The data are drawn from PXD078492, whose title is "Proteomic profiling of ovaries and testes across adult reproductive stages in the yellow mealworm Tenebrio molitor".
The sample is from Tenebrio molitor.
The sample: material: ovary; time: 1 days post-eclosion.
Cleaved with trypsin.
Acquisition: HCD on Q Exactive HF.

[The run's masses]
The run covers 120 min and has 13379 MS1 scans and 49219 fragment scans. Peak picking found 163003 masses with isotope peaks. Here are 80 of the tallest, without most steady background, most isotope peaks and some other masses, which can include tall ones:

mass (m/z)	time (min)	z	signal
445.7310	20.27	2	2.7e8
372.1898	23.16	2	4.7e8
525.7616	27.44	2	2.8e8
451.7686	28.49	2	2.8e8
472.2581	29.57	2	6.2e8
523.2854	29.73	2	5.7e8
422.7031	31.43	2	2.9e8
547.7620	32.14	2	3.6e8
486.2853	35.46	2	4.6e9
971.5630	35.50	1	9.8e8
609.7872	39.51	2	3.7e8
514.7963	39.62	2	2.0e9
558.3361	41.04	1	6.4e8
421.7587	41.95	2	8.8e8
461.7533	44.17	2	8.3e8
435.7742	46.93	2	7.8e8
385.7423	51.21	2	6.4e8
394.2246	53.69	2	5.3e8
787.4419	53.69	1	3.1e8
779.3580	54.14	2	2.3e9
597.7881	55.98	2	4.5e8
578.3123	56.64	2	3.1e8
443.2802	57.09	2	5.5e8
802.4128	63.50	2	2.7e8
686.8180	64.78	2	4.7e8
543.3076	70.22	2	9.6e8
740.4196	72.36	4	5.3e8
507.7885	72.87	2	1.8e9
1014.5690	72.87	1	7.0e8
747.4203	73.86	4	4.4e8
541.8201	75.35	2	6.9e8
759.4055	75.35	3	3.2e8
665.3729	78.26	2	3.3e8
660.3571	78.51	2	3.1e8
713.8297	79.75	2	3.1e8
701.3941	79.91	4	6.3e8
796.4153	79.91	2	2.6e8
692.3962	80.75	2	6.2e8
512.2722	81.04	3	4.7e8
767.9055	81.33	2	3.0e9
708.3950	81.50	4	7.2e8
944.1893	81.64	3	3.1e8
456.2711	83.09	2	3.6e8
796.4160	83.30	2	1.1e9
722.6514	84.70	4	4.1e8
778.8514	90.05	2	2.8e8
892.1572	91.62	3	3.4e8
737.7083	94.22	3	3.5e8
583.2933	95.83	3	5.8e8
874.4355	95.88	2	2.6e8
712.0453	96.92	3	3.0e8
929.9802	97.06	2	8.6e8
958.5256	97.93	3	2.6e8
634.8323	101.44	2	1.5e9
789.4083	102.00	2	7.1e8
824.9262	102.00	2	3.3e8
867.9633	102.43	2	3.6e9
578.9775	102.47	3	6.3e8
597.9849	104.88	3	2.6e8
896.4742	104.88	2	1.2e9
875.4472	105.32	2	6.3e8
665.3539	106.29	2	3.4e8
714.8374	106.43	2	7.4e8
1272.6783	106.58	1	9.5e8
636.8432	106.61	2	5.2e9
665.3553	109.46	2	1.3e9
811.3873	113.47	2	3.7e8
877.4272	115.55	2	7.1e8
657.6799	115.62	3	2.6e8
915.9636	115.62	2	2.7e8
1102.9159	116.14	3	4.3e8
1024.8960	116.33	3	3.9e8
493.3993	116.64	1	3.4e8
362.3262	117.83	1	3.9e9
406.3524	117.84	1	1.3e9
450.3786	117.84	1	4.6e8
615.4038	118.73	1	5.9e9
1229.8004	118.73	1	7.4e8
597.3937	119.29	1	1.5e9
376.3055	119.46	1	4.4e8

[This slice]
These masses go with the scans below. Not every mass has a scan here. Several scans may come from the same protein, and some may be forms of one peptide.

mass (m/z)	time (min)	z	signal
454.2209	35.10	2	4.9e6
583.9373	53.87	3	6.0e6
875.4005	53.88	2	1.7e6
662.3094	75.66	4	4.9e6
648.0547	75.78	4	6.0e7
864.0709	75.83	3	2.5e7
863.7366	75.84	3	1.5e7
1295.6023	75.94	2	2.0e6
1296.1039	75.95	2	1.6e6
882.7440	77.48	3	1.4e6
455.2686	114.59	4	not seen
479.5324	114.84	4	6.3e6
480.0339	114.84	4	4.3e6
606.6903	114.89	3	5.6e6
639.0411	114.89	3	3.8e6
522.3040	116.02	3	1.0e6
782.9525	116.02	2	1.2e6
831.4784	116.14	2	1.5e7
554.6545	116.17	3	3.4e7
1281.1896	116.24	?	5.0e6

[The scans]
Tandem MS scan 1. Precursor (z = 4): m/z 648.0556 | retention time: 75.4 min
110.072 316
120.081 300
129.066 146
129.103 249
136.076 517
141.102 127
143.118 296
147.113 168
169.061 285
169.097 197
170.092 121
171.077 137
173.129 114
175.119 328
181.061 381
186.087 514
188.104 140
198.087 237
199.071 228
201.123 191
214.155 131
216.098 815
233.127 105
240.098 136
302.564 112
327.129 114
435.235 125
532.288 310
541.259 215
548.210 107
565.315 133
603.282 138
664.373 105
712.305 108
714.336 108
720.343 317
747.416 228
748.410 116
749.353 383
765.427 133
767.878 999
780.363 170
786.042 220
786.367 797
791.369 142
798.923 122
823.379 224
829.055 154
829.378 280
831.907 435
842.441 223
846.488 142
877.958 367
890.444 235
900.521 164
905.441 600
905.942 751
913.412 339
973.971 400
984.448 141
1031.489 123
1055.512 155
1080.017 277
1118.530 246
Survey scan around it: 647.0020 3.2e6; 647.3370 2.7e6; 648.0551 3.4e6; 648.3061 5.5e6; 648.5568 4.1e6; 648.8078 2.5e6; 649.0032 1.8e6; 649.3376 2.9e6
Best candidate: SQQSPDHFQPYRPYYYPPYR
Match confidence: high, 99%
From: Spermatophorin SP23 (SP23, Q27022)
Peak assignments: 767.878 (y11^2+) | 216.098 (b2) | 905.942 (y13^2+ iso1) | 905.441 (y13^2+) | 136.076 (Imm-Y) | 831.907 (y12^2+) | 973.971 (y14^2+) | 749.353 (y17^3+) | 175.119 (y1) | 720.343 (y16^3+) | 110.072 (Imm-H) | 532.288 (y4) | 120.081 (Imm-F) | 1080.017 (y16^2+) | 1118.530 (y8) | 198.087 (b2-H2O) | 199.071 (b2-NH3) | 188.104 (a2) | 435.235 (y3) | 1031.489 (y15^2+) | 327.129 (b3-NH3)

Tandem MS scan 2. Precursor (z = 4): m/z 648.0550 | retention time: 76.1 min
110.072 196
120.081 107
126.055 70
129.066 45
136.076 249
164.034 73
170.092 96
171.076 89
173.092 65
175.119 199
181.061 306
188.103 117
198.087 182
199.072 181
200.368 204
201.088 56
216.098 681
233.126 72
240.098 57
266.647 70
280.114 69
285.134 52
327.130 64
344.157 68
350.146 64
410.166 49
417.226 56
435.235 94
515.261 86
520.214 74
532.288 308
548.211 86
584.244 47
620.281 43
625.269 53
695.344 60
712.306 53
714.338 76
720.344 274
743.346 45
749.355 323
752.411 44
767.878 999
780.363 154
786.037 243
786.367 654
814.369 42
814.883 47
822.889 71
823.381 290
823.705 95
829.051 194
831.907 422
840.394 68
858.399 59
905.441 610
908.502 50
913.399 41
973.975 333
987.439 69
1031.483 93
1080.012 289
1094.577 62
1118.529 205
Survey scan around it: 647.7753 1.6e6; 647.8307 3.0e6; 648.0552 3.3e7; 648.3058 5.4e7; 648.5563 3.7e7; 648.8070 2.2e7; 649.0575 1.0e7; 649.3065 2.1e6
The same precursor as scan 1. Recurring here: scan 1's y11^2+, y12^2+, y13^2+, y14^2+, y15^2+, y16^2+, y16^3+ and y17^3+.
Best candidate: SQQSPDHFQPYRPYYYPPYR
Match confidence: high, 99%
From: Spermatophorin SP23 (SP23, Q27022)
Peak assignments: 767.878 (y11^2+) | 216.098 (b2) | 905.441 (y13^2+) | 831.907 (y12^2+) | 973.975 (y14^2+) | 749.355 (y17^3+) | 532.288 (y4) | 1080.012 (y16^2+) | 720.344 (y16^3+) | 136.076 (Imm-Y) | 1118.529 (y8) | 175.119 (y1) | 110.072 (Imm-H) | 198.087 (b2-H2O) | 199.072 (b2-NH3) | 188.103 (a2) | 120.081 (Imm-F) | 435.235 (y3) | 1031.483 (y15^2+) | 515.261 (y4-NH3) | 266.647 (y4^2+) | 344.157 (b3) | 350.146 (int PDH) | 327.130 (b3-NH3) | 417.226 (y3-H2O) | 625.269 (int PDHFQ) | 285.134 (int HF)

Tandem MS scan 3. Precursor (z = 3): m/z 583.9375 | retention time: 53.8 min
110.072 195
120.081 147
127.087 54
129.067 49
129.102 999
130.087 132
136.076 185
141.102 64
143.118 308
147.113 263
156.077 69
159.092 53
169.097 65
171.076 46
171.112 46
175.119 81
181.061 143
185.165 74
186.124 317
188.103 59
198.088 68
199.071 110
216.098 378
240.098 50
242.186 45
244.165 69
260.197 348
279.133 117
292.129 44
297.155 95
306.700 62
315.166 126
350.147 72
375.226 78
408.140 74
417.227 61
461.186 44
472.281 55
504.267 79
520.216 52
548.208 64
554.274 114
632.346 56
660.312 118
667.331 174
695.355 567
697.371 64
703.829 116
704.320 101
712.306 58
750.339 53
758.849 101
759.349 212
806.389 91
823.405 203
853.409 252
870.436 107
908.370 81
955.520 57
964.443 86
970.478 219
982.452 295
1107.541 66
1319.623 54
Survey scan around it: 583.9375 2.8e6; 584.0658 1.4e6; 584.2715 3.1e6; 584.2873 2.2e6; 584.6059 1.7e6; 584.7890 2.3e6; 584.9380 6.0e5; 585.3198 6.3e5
Relative to scan 2, this peptide measures about 839.40 Da lighter. Shared peaks include scan 2's b2. Shifted by that mass, divided by the ion's charge: that scan's y8 to 279.133 (y2 here), y14^2+ to 554.274 (y8^2+ here), y16^2+ to 660.312 (y10^2+ here).
Best candidate: SQQSPDHFQPYRPY
Match confidence: high, 99%
From: Spermatophorin SP23 (SP23, Q27022)
Peak assignments: 695.355 (y5) | 216.098 (b2) | 970.478 (y7) | 759.349 (y12-NH3^2+) | 823.405 (y6) | 110.072 (Imm-H) | 136.076 (Imm-Y) | 120.081 (Imm-F) | 660.312 (y10^2+) | 279.133 (y2) | 703.829 (y11^2+) | 554.274 (y8^2+) | 199.071 (b2-NH3) | 758.849 (y12-H2O^2+) | 806.389 (y6-NH3) | 350.147 (int PDH) | 198.088 (b2-H2O) | 1107.541 (y8) | 417.227 (y3-H2O) | 188.103 (a2) | 1319.623 (y10)

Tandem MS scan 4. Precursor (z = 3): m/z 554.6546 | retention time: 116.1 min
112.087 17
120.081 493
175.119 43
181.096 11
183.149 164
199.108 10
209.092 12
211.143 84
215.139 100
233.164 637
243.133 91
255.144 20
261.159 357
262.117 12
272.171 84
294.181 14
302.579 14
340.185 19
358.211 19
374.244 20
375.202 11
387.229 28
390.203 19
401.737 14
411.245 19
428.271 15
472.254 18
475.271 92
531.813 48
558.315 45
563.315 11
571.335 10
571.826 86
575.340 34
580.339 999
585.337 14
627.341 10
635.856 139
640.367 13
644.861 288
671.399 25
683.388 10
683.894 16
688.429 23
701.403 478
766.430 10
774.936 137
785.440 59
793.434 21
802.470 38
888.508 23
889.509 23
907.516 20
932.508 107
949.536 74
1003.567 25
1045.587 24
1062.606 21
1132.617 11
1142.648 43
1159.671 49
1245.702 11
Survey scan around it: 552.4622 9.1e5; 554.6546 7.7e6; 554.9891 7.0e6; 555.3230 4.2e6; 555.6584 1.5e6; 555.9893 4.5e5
Best candidate: LFIEPIFNLFRPR
Match confidence: high, 99%
From: Spermatophorin SP23 (SP23, Q27022)
Peak assignments: 580.339 (y9^2+) | 233.164 (a2) | 120.081 (Imm-F) | 701.403 (y11^2+) | 261.159 (b2) | 644.861 (y10^2+) | 183.149 (int PI-CO) | 635.856 (y10-H2O^2+) | 774.936 (y12^2+) | 932.508 (y7-NH3) | 215.139 (int IE-CO) | 475.271 (y7^2+) | 243.133 (int IE) | 571.826 (y9-NH3^2+) | 211.143 (int PI) | 272.171 (y2) | 949.536 (y7) | 785.440 (y6-NH3) | 1159.671 (y9) | 531.813 (y8^2+) | 558.315 (y4-NH3) | 1142.648 (y9-NH3) | 175.119 (y1) | 802.470 (y6) | 575.340 (y4) | 671.399 (y5-NH3) | 1045.587 (y8-NH3) | 688.429 (y5) | 374.244 (b3) | 255.144 (y2-NH3) | 340.185 (int IEP) | 358.211 (int PIF) | 411.245 (y3-NH3) | 390.203 (int FIE) | 472.254 (int PIFN) | 112.087 (Imm-R-NH3) | 428.271 (y3) | 401.737 (y6^2+) | 585.337 (int PIFNL) | 262.117 (int FN) | 375.202 (int IFN) | 766.430 (y12-NH3^2+)

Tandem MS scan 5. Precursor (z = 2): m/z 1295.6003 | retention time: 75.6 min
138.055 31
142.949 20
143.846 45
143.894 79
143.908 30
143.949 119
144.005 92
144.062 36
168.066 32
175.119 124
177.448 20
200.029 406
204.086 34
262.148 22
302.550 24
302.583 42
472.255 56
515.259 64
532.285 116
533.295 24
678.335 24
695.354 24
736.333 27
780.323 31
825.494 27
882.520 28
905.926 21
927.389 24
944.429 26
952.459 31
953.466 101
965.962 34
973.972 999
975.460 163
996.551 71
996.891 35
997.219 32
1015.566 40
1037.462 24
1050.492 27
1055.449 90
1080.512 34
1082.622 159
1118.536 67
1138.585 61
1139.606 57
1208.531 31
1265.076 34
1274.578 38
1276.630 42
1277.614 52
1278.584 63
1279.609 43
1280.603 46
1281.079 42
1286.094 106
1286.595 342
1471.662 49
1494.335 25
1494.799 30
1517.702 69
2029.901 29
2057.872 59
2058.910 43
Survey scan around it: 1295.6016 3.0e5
Best candidate: SQQSPDHFQPYRPYYYPPYR as its M+1 isotope
Match confidence: fairly high, 90%
From: Spermatophorin SP23 (SP23, Q27022)
Peak assignments: 973.972 (y14^2+) | 1286.595 (precursor-NH3^2+) | 175.119 (y1) | 532.285 (y4) | 1286.094 (precursor-H2O^2+) | 1055.449 (b9) | 1517.702 (y11-NH3) | 1118.536 (y8) | 515.259 (y4-NH3) | 1471.662 (b12) | 780.323 (b7) | 736.333 (b12^2+) | 927.389 (b8) | 695.354 (y5)

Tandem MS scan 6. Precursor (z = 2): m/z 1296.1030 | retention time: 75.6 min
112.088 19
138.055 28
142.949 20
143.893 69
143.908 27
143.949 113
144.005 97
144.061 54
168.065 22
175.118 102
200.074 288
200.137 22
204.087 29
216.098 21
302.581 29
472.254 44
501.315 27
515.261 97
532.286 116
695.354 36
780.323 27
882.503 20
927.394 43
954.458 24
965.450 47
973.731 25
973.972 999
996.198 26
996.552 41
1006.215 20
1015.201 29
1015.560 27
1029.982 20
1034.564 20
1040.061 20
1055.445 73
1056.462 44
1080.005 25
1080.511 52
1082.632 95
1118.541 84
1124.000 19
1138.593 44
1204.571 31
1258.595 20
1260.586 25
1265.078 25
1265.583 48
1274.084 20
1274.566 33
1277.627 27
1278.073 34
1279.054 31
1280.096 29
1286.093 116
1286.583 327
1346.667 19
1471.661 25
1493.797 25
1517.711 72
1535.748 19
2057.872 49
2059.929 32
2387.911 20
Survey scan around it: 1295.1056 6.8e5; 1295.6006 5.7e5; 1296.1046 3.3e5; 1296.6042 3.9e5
Best candidate: SQQSPDHFQPYRPYYYPPYR as its M+2 isotope
Match confidence: high, 99%
From: Spermatophorin SP23 (SP23, Q27022)
Peak assignments: 973.972 (y14^2+) | 1286.583 (precursor-NH3^2+) | 532.286 (y4) | 1286.093 (precursor-H2O^2+) | 175.118 (y1) | 515.261 (y4-NH3) | 1118.541 (y8) | 1055.445 (b9) | 1517.711 (y11-NH3) | 1080.511 (y16^2+ iso1) | 965.450 (y14-NH3^2+) | 927.394 (b8) | 695.354 (y5) | 780.323 (b7) | 1080.005 (y16^2+) | 1471.661 (b12) | 216.098 (b2) | 112.088 (Imm-R-NH3)

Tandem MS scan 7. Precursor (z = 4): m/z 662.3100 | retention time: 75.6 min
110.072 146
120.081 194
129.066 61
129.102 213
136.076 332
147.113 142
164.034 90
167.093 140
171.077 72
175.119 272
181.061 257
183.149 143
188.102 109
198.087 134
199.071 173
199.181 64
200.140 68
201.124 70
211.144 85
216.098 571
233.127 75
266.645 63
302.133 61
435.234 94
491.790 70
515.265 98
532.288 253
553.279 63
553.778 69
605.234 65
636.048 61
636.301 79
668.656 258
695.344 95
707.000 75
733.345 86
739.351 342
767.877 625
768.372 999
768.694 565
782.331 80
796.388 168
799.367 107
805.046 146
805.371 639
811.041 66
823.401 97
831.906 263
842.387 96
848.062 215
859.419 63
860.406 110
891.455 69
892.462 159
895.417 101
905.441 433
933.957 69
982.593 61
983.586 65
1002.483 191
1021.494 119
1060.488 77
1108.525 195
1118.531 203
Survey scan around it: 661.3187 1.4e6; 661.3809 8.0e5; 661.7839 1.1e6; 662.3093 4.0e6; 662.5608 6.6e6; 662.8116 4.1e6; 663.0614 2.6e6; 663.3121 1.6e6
Against scan 1, the neutral mass is about 57.02 Da heavier. Recurring here: scan 1's b2, y1, y3, y4, y8, y11^2+, y12^2+ and y13^2+. Shifted by that mass, divided by the ion's charge: scan 1's y14^2+ to 1002.483, y16^2+ to 1108.525, y16^3+ to 739.351.
Best candidate: SQQSPDH(cam)FQPYRPYYYPPYR
Match confidence: medium, 70%
Runners-up: none of these (very low, 30%)
From: Spermatophorin SP23 (SP23, Q27022), if the peptide is right
Peak assignments: 768.372 (y11^2+ iso1) | 767.877 (y11^2+) | 216.098 (b2) | 905.441 (y13^2+) | 739.351 (y16^3+) | 136.076 (Imm-Y) | 175.119 (y1) | 831.906 (y12^2+) | 668.656 (y14^3+) | 532.288 (y4) | 1118.531 (y8) | 1108.525 (y16^2+) | 120.081 (Imm-F) | 1002.483 (y14^2+) | 199.071 (b2-NH3) | 110.072 (Imm-H) | 198.087 (b2-H2O) | 188.102 (a2) | 515.265 (y4-NH3) | 823.401 (y12-NH3^2+) | 695.344 (y5) | 435.234 (y3) | 707.000 (y15^3+) | 811.041 (y18^3+) | 266.645 (y4^2+)

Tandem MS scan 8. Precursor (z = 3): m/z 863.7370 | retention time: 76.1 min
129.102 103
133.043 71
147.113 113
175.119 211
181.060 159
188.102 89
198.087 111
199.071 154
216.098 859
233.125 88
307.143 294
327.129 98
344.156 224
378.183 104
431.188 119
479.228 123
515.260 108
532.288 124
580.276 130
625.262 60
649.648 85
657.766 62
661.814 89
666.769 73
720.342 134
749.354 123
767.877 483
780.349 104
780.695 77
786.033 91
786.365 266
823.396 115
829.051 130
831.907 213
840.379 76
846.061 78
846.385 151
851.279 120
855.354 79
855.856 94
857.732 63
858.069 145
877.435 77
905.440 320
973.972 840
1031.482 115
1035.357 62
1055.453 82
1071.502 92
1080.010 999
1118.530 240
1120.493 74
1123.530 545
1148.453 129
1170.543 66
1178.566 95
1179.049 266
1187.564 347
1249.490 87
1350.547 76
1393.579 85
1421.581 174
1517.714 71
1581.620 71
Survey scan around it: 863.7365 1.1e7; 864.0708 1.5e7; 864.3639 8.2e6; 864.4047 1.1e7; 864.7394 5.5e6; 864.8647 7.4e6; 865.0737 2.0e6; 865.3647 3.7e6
Same neutral mass as scan 2, at another charge and at about the same time. Shared peaks include that scan's y8, y11^2+, y12^2+, y13^2+, y14^2+, y15^2+, y16^2+ and y17^3+.
Best candidate: SQQSPDHFQPYRPYYYPPYR
Match confidence: high, 99%
From: Spermatophorin SP23 (SP23, Q27022)
Peak assignments: 1080.010 (y16^2+) | 216.098 (b2) | 973.972 (y14^2+) | 1123.530 (y17^2+) | 767.877 (y11^2+) | 1187.564 (y18^2+) | 905.440 (y13^2+) | 1179.049 (y18-NH3^2+) | 1118.530 (y8) | 344.156 (b3) | 831.907 (y12^2+) | 175.119 (y1) | 199.071 (b2-NH3) | 858.069 (precursor-H2O^3+ iso1) | 532.288 (y4) | 749.354 (y17^3+) | 431.188 (b4) | 1031.482 (y15^2+) | 823.396 (y12-NH3^2+) | 198.087 (b2-H2O) | 515.260 (y4-NH3) | 327.129 (b3-NH3) | 1071.502 (y16-NH3^2+) | 188.102 (a2) | 1055.453 (b9) | 1517.714 (y11-NH3) | 857.732 (precursor-H2O^3+) | 625.262 (b6-H2O)

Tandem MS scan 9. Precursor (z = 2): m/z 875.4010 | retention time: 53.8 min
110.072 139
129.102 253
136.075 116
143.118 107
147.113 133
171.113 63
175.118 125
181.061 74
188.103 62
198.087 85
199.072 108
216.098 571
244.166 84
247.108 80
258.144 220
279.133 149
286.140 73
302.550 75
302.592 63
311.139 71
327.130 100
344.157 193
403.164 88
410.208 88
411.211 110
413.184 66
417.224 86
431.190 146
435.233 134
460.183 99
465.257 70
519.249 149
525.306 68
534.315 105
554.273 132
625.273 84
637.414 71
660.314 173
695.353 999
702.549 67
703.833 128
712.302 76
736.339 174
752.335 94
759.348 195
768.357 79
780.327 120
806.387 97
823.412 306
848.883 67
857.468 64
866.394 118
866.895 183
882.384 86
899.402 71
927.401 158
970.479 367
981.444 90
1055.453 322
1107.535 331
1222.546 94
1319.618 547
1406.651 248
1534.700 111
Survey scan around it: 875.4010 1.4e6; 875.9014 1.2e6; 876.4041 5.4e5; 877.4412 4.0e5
The same neutral mass as scan 3, in a different charge state and at about the same time. The peaks in common include that scan's y5, y6, y7, y8, y8^2+, y10, y10^2+ and y11^2+.
Best candidate: SQQSPDHFQPYRPY
Match confidence: high, 99%
From: Spermatophorin SP23 (SP23, Q27022)
Peak assignments: 695.353 (y5) | 216.098 (b2) | 1319.618 (y10) | 970.479 (y7) | 1107.535 (y8) | 1055.453 (b9) | 823.412 (y6) | 1406.651 (y11) | 759.348 (y12-NH3^2+) | 344.157 (b3) | 866.895 (precursor-NH3^2+) | 736.339 (b12^2+) | 660.314 (y10^2+) | 927.401 (b8) | 279.133 (y2) | 431.190 (b4) | 110.072 (Imm-H) | 435.233 (y3) | 554.273 (y8^2+) | 703.833 (y11^2+) | 780.327 (b7) | 866.394 (precursor-H2O^2+) | 136.075 (Imm-Y) | 1534.700 (y12) | 199.072 (b2-NH3) | 327.130 (b3-NH3) | 806.387 (y6-NH3) | 752.335 (a7) | 417.224 (y3-H2O) | 198.087 (b2-H2O) | 625.273 (int PDHFQ) | 899.402 (a8) | 413.184 (b4-H2O) | 188.103 (a2)

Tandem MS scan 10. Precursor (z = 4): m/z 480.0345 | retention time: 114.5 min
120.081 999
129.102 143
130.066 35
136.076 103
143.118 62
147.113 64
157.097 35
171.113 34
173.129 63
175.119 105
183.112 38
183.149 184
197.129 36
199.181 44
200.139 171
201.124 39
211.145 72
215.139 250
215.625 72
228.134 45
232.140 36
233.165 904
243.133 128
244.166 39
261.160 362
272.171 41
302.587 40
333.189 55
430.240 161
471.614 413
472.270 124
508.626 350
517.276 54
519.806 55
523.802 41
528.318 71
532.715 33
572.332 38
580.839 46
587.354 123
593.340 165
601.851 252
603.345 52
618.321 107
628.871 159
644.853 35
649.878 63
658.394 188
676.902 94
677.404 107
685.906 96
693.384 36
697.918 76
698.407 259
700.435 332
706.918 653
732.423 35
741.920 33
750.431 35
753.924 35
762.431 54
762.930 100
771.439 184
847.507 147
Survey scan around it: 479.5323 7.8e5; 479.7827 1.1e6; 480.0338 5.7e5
Best candidate: LFIEPIFNLFRPRPR as its M+2 isotope
Match confidence: high, 99%
From: Spermatophorin SP23 (SP23, Q27022)
Peak assignments: 120.081 (Imm-F) | 233.165 (a2) | 706.918 (y11^2+) | 471.614 (y11^3+) | 261.160 (b2) | 698.407 (y11-NH3^2+) | 601.851 (y9^2+) | 215.139 (int IE-CO) | 658.394 (y10^2+) | 183.149 (int PI-CO) | 771.439 (y12^2+) | 200.139 (int NL-CO) | 593.340 (y9-NH3^2+) | 243.133 (int IE) | 175.119 (y1) | 762.930 (y12-NH3^2+) | 211.145 (int PI) | 528.318 (y8^2+) | 649.878 (y10-NH3^2+) | 519.806 (y8-NH3^2+) | 762.431 (y12-H2O^2+) | 228.134 (int NL) | 272.171 (y2)

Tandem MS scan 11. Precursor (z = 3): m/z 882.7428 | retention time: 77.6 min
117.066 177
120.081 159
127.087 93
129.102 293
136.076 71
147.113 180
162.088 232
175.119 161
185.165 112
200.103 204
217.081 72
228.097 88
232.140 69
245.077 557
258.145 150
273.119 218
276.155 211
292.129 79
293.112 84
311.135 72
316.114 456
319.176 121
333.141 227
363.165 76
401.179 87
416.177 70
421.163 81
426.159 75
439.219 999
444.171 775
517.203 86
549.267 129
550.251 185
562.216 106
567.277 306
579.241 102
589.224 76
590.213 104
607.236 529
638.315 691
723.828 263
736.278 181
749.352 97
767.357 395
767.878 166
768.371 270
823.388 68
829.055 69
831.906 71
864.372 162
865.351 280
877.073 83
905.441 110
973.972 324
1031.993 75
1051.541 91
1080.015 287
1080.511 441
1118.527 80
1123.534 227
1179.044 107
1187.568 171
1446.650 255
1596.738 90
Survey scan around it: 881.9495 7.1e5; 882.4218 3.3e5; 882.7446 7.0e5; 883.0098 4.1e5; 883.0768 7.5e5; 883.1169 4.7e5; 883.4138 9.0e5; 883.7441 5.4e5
Best candidate: (cam)-SQQSPDHFQPYRPYYYPPYR
Match confidence: very low, 25%
Runners-up: none of these (medium, 75%)
From: Spermatophorin SP23 (SP23, Q27022), if the peptide is right
Peak assignments: 1080.511 (y16^2+ iso1) | 973.972 (y14^2+) | 1080.015 (y16^2+) | 1123.534 (y17^2+) | 273.119 (b2) | 117.066 (a1) | 767.878 (y11^2+) | 175.119 (y1) | 120.081 (Imm-F) | 905.441 (y13^2+) | 1179.044 (y18-NH3^2+) | 749.352 (y17^3+) | 401.179 (b3) | 877.073 (precursor-NH3^3+) | 1118.527 (y8) | 831.906 (y12^2+) | 136.076 (Imm-Y) | 823.388 (y12-NH3^2+)

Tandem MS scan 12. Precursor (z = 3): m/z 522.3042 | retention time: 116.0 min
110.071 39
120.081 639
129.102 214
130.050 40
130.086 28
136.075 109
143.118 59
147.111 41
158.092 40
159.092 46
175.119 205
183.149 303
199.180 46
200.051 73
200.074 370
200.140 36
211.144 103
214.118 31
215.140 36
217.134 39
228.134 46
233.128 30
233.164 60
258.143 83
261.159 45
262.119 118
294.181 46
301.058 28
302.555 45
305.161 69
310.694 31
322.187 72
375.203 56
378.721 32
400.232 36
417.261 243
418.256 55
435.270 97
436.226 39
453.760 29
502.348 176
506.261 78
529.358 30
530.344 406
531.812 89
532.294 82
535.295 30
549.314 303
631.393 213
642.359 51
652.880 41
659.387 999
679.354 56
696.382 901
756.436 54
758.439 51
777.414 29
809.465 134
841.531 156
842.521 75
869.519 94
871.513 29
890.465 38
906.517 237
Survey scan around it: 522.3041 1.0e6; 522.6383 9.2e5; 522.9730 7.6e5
Best candidate: RLFIEPIFNLFR
Match confidence: high, 99%
From: Spermatophorin SP23 (SP23, Q27022)
Peak assignments: 659.387 (b5) | 696.382 (y5) | 120.081 (Imm-F) | 530.344 (b4) | 183.149 (int PI-CO) | 549.314 (y4) | 417.261 (b3) | 906.517 (y7) | 631.393 (a5) | 175.119 (y1) | 502.348 (a4) | 841.531 (a7) | 809.465 (y6) | 262.119 (int FN) | 211.144 (int PI) | 435.270 (y3) | 869.519 (b7) | 322.187 (y2) | 305.161 (y2-NH3) | 233.164 (int LF-CO) | 375.203 (int IFN) | 679.354 (y5-NH3) | 756.436 (b6) | 642.359 (b5-NH3) | 228.134 (int NL) | 261.159 (int LF) | 158.092 (y1-NH3) | 400.232 (b3-NH3) | 200.140 (int NL-CO) | 378.721 (b6^2+) | 453.760 (y7^2+)

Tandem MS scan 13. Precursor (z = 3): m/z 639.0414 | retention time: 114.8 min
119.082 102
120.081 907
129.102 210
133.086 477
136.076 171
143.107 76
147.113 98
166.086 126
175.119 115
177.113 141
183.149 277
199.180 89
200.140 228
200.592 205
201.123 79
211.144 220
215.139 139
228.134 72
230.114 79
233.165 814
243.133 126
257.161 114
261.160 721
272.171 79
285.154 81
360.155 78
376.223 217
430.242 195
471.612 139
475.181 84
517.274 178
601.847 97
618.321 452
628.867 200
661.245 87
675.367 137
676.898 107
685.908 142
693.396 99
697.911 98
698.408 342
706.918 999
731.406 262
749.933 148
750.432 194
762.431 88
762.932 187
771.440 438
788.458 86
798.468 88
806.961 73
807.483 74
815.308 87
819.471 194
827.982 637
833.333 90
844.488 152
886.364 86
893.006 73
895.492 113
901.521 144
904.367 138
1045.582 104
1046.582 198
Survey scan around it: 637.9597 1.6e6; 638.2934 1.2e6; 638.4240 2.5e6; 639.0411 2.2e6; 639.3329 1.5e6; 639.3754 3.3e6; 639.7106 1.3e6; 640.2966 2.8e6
Compared with scan 4, the neutral mass is about 253.16 Da heavier. Recurring here: scan 4's b2, y1 and y2. Shifted by that mass, divided by the ion's charge: scan 4's y7^2+ to 601.847 (y9^2+ here), y9^2+ to 706.918 (y11^2+ here), y10^2+ to 771.440 (y12^2+ here), y11^2+ to 827.982 (y13^2+ here), y12^2+ to 901.521 (y14^2+ here).
Best candidate: LFIEPIFNLFRPRPR
Match confidence: fairly high, 95%
From: Spermatophorin SP23 (SP23, Q27022)
Peak assignments: 706.918 (y11^2+) | 120.081 (Imm-F) | 233.165 (a2) | 261.160 (b2) | 827.982 (y13^2+) | 771.440 (y12^2+) | 698.408 (y11-NH3^2+) | 183.149 (int PI-CO) | 200.140 (int NL-CO) | 211.144 (int PI) | 819.471 (y13-NH3^2+) | 762.932 (y12-NH3^2+) | 901.521 (y14^2+) | 215.139 (int IE-CO) | 243.133 (int IE) | 175.119 (y1) | 601.847 (y9^2+) | 762.431 (y12-H2O^2+) | 272.171 (y2) | 893.006 (y14-NH3^2+) | 228.134 (int NL)

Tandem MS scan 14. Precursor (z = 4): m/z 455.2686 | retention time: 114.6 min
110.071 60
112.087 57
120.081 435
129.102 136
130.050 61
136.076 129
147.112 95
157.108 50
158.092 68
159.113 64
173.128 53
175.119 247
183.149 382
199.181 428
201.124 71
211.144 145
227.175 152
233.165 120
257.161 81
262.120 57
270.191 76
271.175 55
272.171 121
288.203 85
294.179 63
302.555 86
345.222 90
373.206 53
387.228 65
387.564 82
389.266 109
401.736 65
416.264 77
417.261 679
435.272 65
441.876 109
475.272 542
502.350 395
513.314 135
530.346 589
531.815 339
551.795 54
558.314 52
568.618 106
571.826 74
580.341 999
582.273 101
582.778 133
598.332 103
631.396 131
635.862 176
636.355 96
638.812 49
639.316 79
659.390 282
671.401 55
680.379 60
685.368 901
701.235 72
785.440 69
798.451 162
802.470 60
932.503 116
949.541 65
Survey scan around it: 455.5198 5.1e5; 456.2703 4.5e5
Relative to scan 4, this peptide measures about 156.10 Da heavier. Recurring here: scan 4's y1, y2, y6, y6^2+, y7, y7^2+, y8^2+ and y9^2+. Moved by the same mass: scan 4's b2 to 417.261 (b3 here), b3 to 530.346 (b4 here).
Best candidate: RLFIEPIFNLFRPR
Match confidence: high, 99%
From: Spermatophorin SP23 (SP23, Q27022)
Peak assignments: 580.341 (y9^2+) | 417.261 (b3) | 530.346 (b4) | 475.272 (y7^2+) | 120.081 (Imm-F) | 502.350 (a4) | 183.149 (int PI-CO) | 531.815 (y8^2+) | 659.390 (b5) | 175.119 (y1) | 635.862 (y10-H2O^2+) | 211.144 (int PI) | 513.314 (b4-NH3) | 631.396 (a5) | 272.171 (y2) | 932.503 (y7-NH3) | 389.266 (a3) | 636.355 (y10-NH3^2+) | 387.564 (y9^3+ iso1) | 257.161 (b4-NH3^2+) | 270.191 (b2) | 571.826 (y9-NH3^2+) | 785.440 (y6-NH3) | 158.092 (y1-NH3) | 401.736 (y6^2+) | 435.272 (b7^2+) | 949.541 (y7) | 387.228 (y9^3+) | 802.470 (y6) | 112.087 (Imm-R-NH3) | 262.120 (int FN) | 671.401 (y5-NH3) | 558.314 (y4-NH3) | 157.108 (y1-H2O)

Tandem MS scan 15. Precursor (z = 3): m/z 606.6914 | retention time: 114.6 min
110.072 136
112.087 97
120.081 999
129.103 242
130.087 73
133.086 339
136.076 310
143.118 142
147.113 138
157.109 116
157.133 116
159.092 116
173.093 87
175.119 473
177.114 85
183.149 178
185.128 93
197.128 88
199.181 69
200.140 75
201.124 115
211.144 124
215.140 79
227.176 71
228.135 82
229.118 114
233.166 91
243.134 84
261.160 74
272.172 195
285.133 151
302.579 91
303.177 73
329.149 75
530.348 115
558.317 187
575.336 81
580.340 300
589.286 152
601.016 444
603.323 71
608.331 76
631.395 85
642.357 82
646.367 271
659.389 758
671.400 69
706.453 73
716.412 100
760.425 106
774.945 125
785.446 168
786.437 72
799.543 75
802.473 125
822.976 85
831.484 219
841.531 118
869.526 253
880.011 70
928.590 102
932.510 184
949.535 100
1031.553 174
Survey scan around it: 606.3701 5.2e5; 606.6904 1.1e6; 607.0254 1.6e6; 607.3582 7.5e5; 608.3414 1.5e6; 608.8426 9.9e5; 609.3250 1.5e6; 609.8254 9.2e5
Same neutral mass as scan 14, in a different charge state and at about the same time. Recurring here: that scan's b4, b5, y1, y2, y6, y7 and y9^2+.
Best candidate: RLFIEPIFNLFRPR
Match confidence: high, 99%
From: Spermatophorin SP23 (SP23, Q27022)
Peak assignments: 120.081 (Imm-F) | 659.389 (b5) | 175.119 (y1) | 601.016 (precursor-NH3^3+) | 580.340 (y9^2+) | 869.526 (b7) | 831.484 (y13^2+) | 272.172 (y2) | 558.317 (y4-NH3) | 932.510 (y7-NH3) | 183.149 (int PI-CO) | 785.446 (y6-NH3) | 774.945 (y12^2+) | 802.473 (y6) | 211.144 (int PI) | 841.531 (a7) | 157.109 (y1-H2O) | 530.348 (b4) | 949.535 (y7) | 112.087 (Imm-R-NH3) | 233.166 (int LF-CO) | 822.976 (y13-NH3^2+) | 631.395 (a5) | 243.134 (int IE) | 228.135 (int NL) | 642.357 (b5-NH3) | 575.336 (y4) | 215.140 (int IE-CO) | 200.140 (int NL-CO) | 261.160 (int LF) | 671.400 (y5-NH3)

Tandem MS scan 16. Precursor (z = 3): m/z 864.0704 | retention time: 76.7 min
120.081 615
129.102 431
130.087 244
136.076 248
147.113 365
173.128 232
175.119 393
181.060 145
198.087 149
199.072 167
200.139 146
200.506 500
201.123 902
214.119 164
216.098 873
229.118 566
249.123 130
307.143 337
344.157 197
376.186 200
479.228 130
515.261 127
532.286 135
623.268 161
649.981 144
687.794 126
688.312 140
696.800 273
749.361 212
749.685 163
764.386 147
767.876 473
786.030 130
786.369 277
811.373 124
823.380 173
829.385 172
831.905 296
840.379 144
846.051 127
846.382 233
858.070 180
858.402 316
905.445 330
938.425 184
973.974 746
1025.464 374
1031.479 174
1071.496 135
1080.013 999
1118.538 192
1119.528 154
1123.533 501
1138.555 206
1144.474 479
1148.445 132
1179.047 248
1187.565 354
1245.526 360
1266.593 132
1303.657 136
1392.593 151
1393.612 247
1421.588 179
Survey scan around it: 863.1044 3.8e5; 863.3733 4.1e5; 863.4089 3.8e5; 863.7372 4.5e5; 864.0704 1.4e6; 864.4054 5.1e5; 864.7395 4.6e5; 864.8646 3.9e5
Best candidate: SQQSPDHFQPYRPYYYPPYR as its M+1 isotope
Match confidence: high, 99%
From: Spermatophorin SP23 (SP23, Q27022)
Peak assignments: 1080.013 (y16^2+) | 216.098 (b2) | 973.974 (y14^2+) | 120.081 (Imm-F) | 1123.533 (y17^2+) | 767.876 (y11^2+) | 175.119 (y1) | 1187.565 (y18^2+) | 905.445 (y13^2+) | 858.402 (y6) | 831.905 (y12^2+) | 136.076 (Imm-Y) | 1179.047 (y18-NH3^2+) | 344.157 (b3) | 1118.538 (y8) | 858.070 (precursor-NH3^3+) | 1031.479 (y15^2+) | 823.380 (y12-NH3^2+) | 199.072 (b2-NH3) | 198.087 (b2-H2O) | 532.286 (y4) | 1071.496 (y16-NH3^2+) | 515.261 (y4-NH3)

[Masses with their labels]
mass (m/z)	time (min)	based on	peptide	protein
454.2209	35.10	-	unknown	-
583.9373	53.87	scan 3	SQQSPDHFQPYRPY	SP23
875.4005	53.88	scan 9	SQQSPDHFQPYRPY	SP23
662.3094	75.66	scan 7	SQQSPDH(cam)FQPYRPYYYPPYR (uncertain)	SP23, if the peptide is right
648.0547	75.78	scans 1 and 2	SQQSPDHFQPYRPYYYPPYR	SP23
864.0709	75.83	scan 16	SQQSPDHFQPYRPYYYPPYR as its M+1 isotope	SP23
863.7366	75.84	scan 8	SQQSPDHFQPYRPYYYPPYR	SP23
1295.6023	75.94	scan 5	SQQSPDHFQPYRPYYYPPYR as its M+1 isotope	SP23
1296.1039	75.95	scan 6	SQQSPDHFQPYRPYYYPPYR as its M+2 isotope	SP23
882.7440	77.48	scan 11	(cam)-SQQSPDHFQPYRPYYYPPYR (only a guess)	SP23, if the peptide is right
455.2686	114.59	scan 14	RLFIEPIFNLFRPR	SP23
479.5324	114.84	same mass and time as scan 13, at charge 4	LFIEPIFNLFRPRPR	SP23
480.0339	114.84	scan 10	LFIEPIFNLFRPRPR as its M+2 isotope	SP23
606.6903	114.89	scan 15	RLFIEPIFNLFRPR	SP23
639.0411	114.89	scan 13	LFIEPIFNLFRPRPR	SP23
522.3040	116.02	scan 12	RLFIEPIFNLFR	SP23
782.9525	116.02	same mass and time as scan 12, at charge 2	RLFIEPIFNLFR	SP23
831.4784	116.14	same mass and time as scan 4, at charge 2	LFIEPIFNLFRPR	SP23
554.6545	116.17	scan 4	LFIEPIFNLFRPR	SP23
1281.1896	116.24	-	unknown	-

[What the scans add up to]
- Scans 1, 2, 3, 4, 5, 6, 8, 9, 10, 12, 13, 14, 15 and 16: 6 peptides of Spermatophorin SP23 (SP23, Q27022). These scans cover residues 16-35 and 86-101 of its 182 residues. Scans 7 and 11 may belong here too.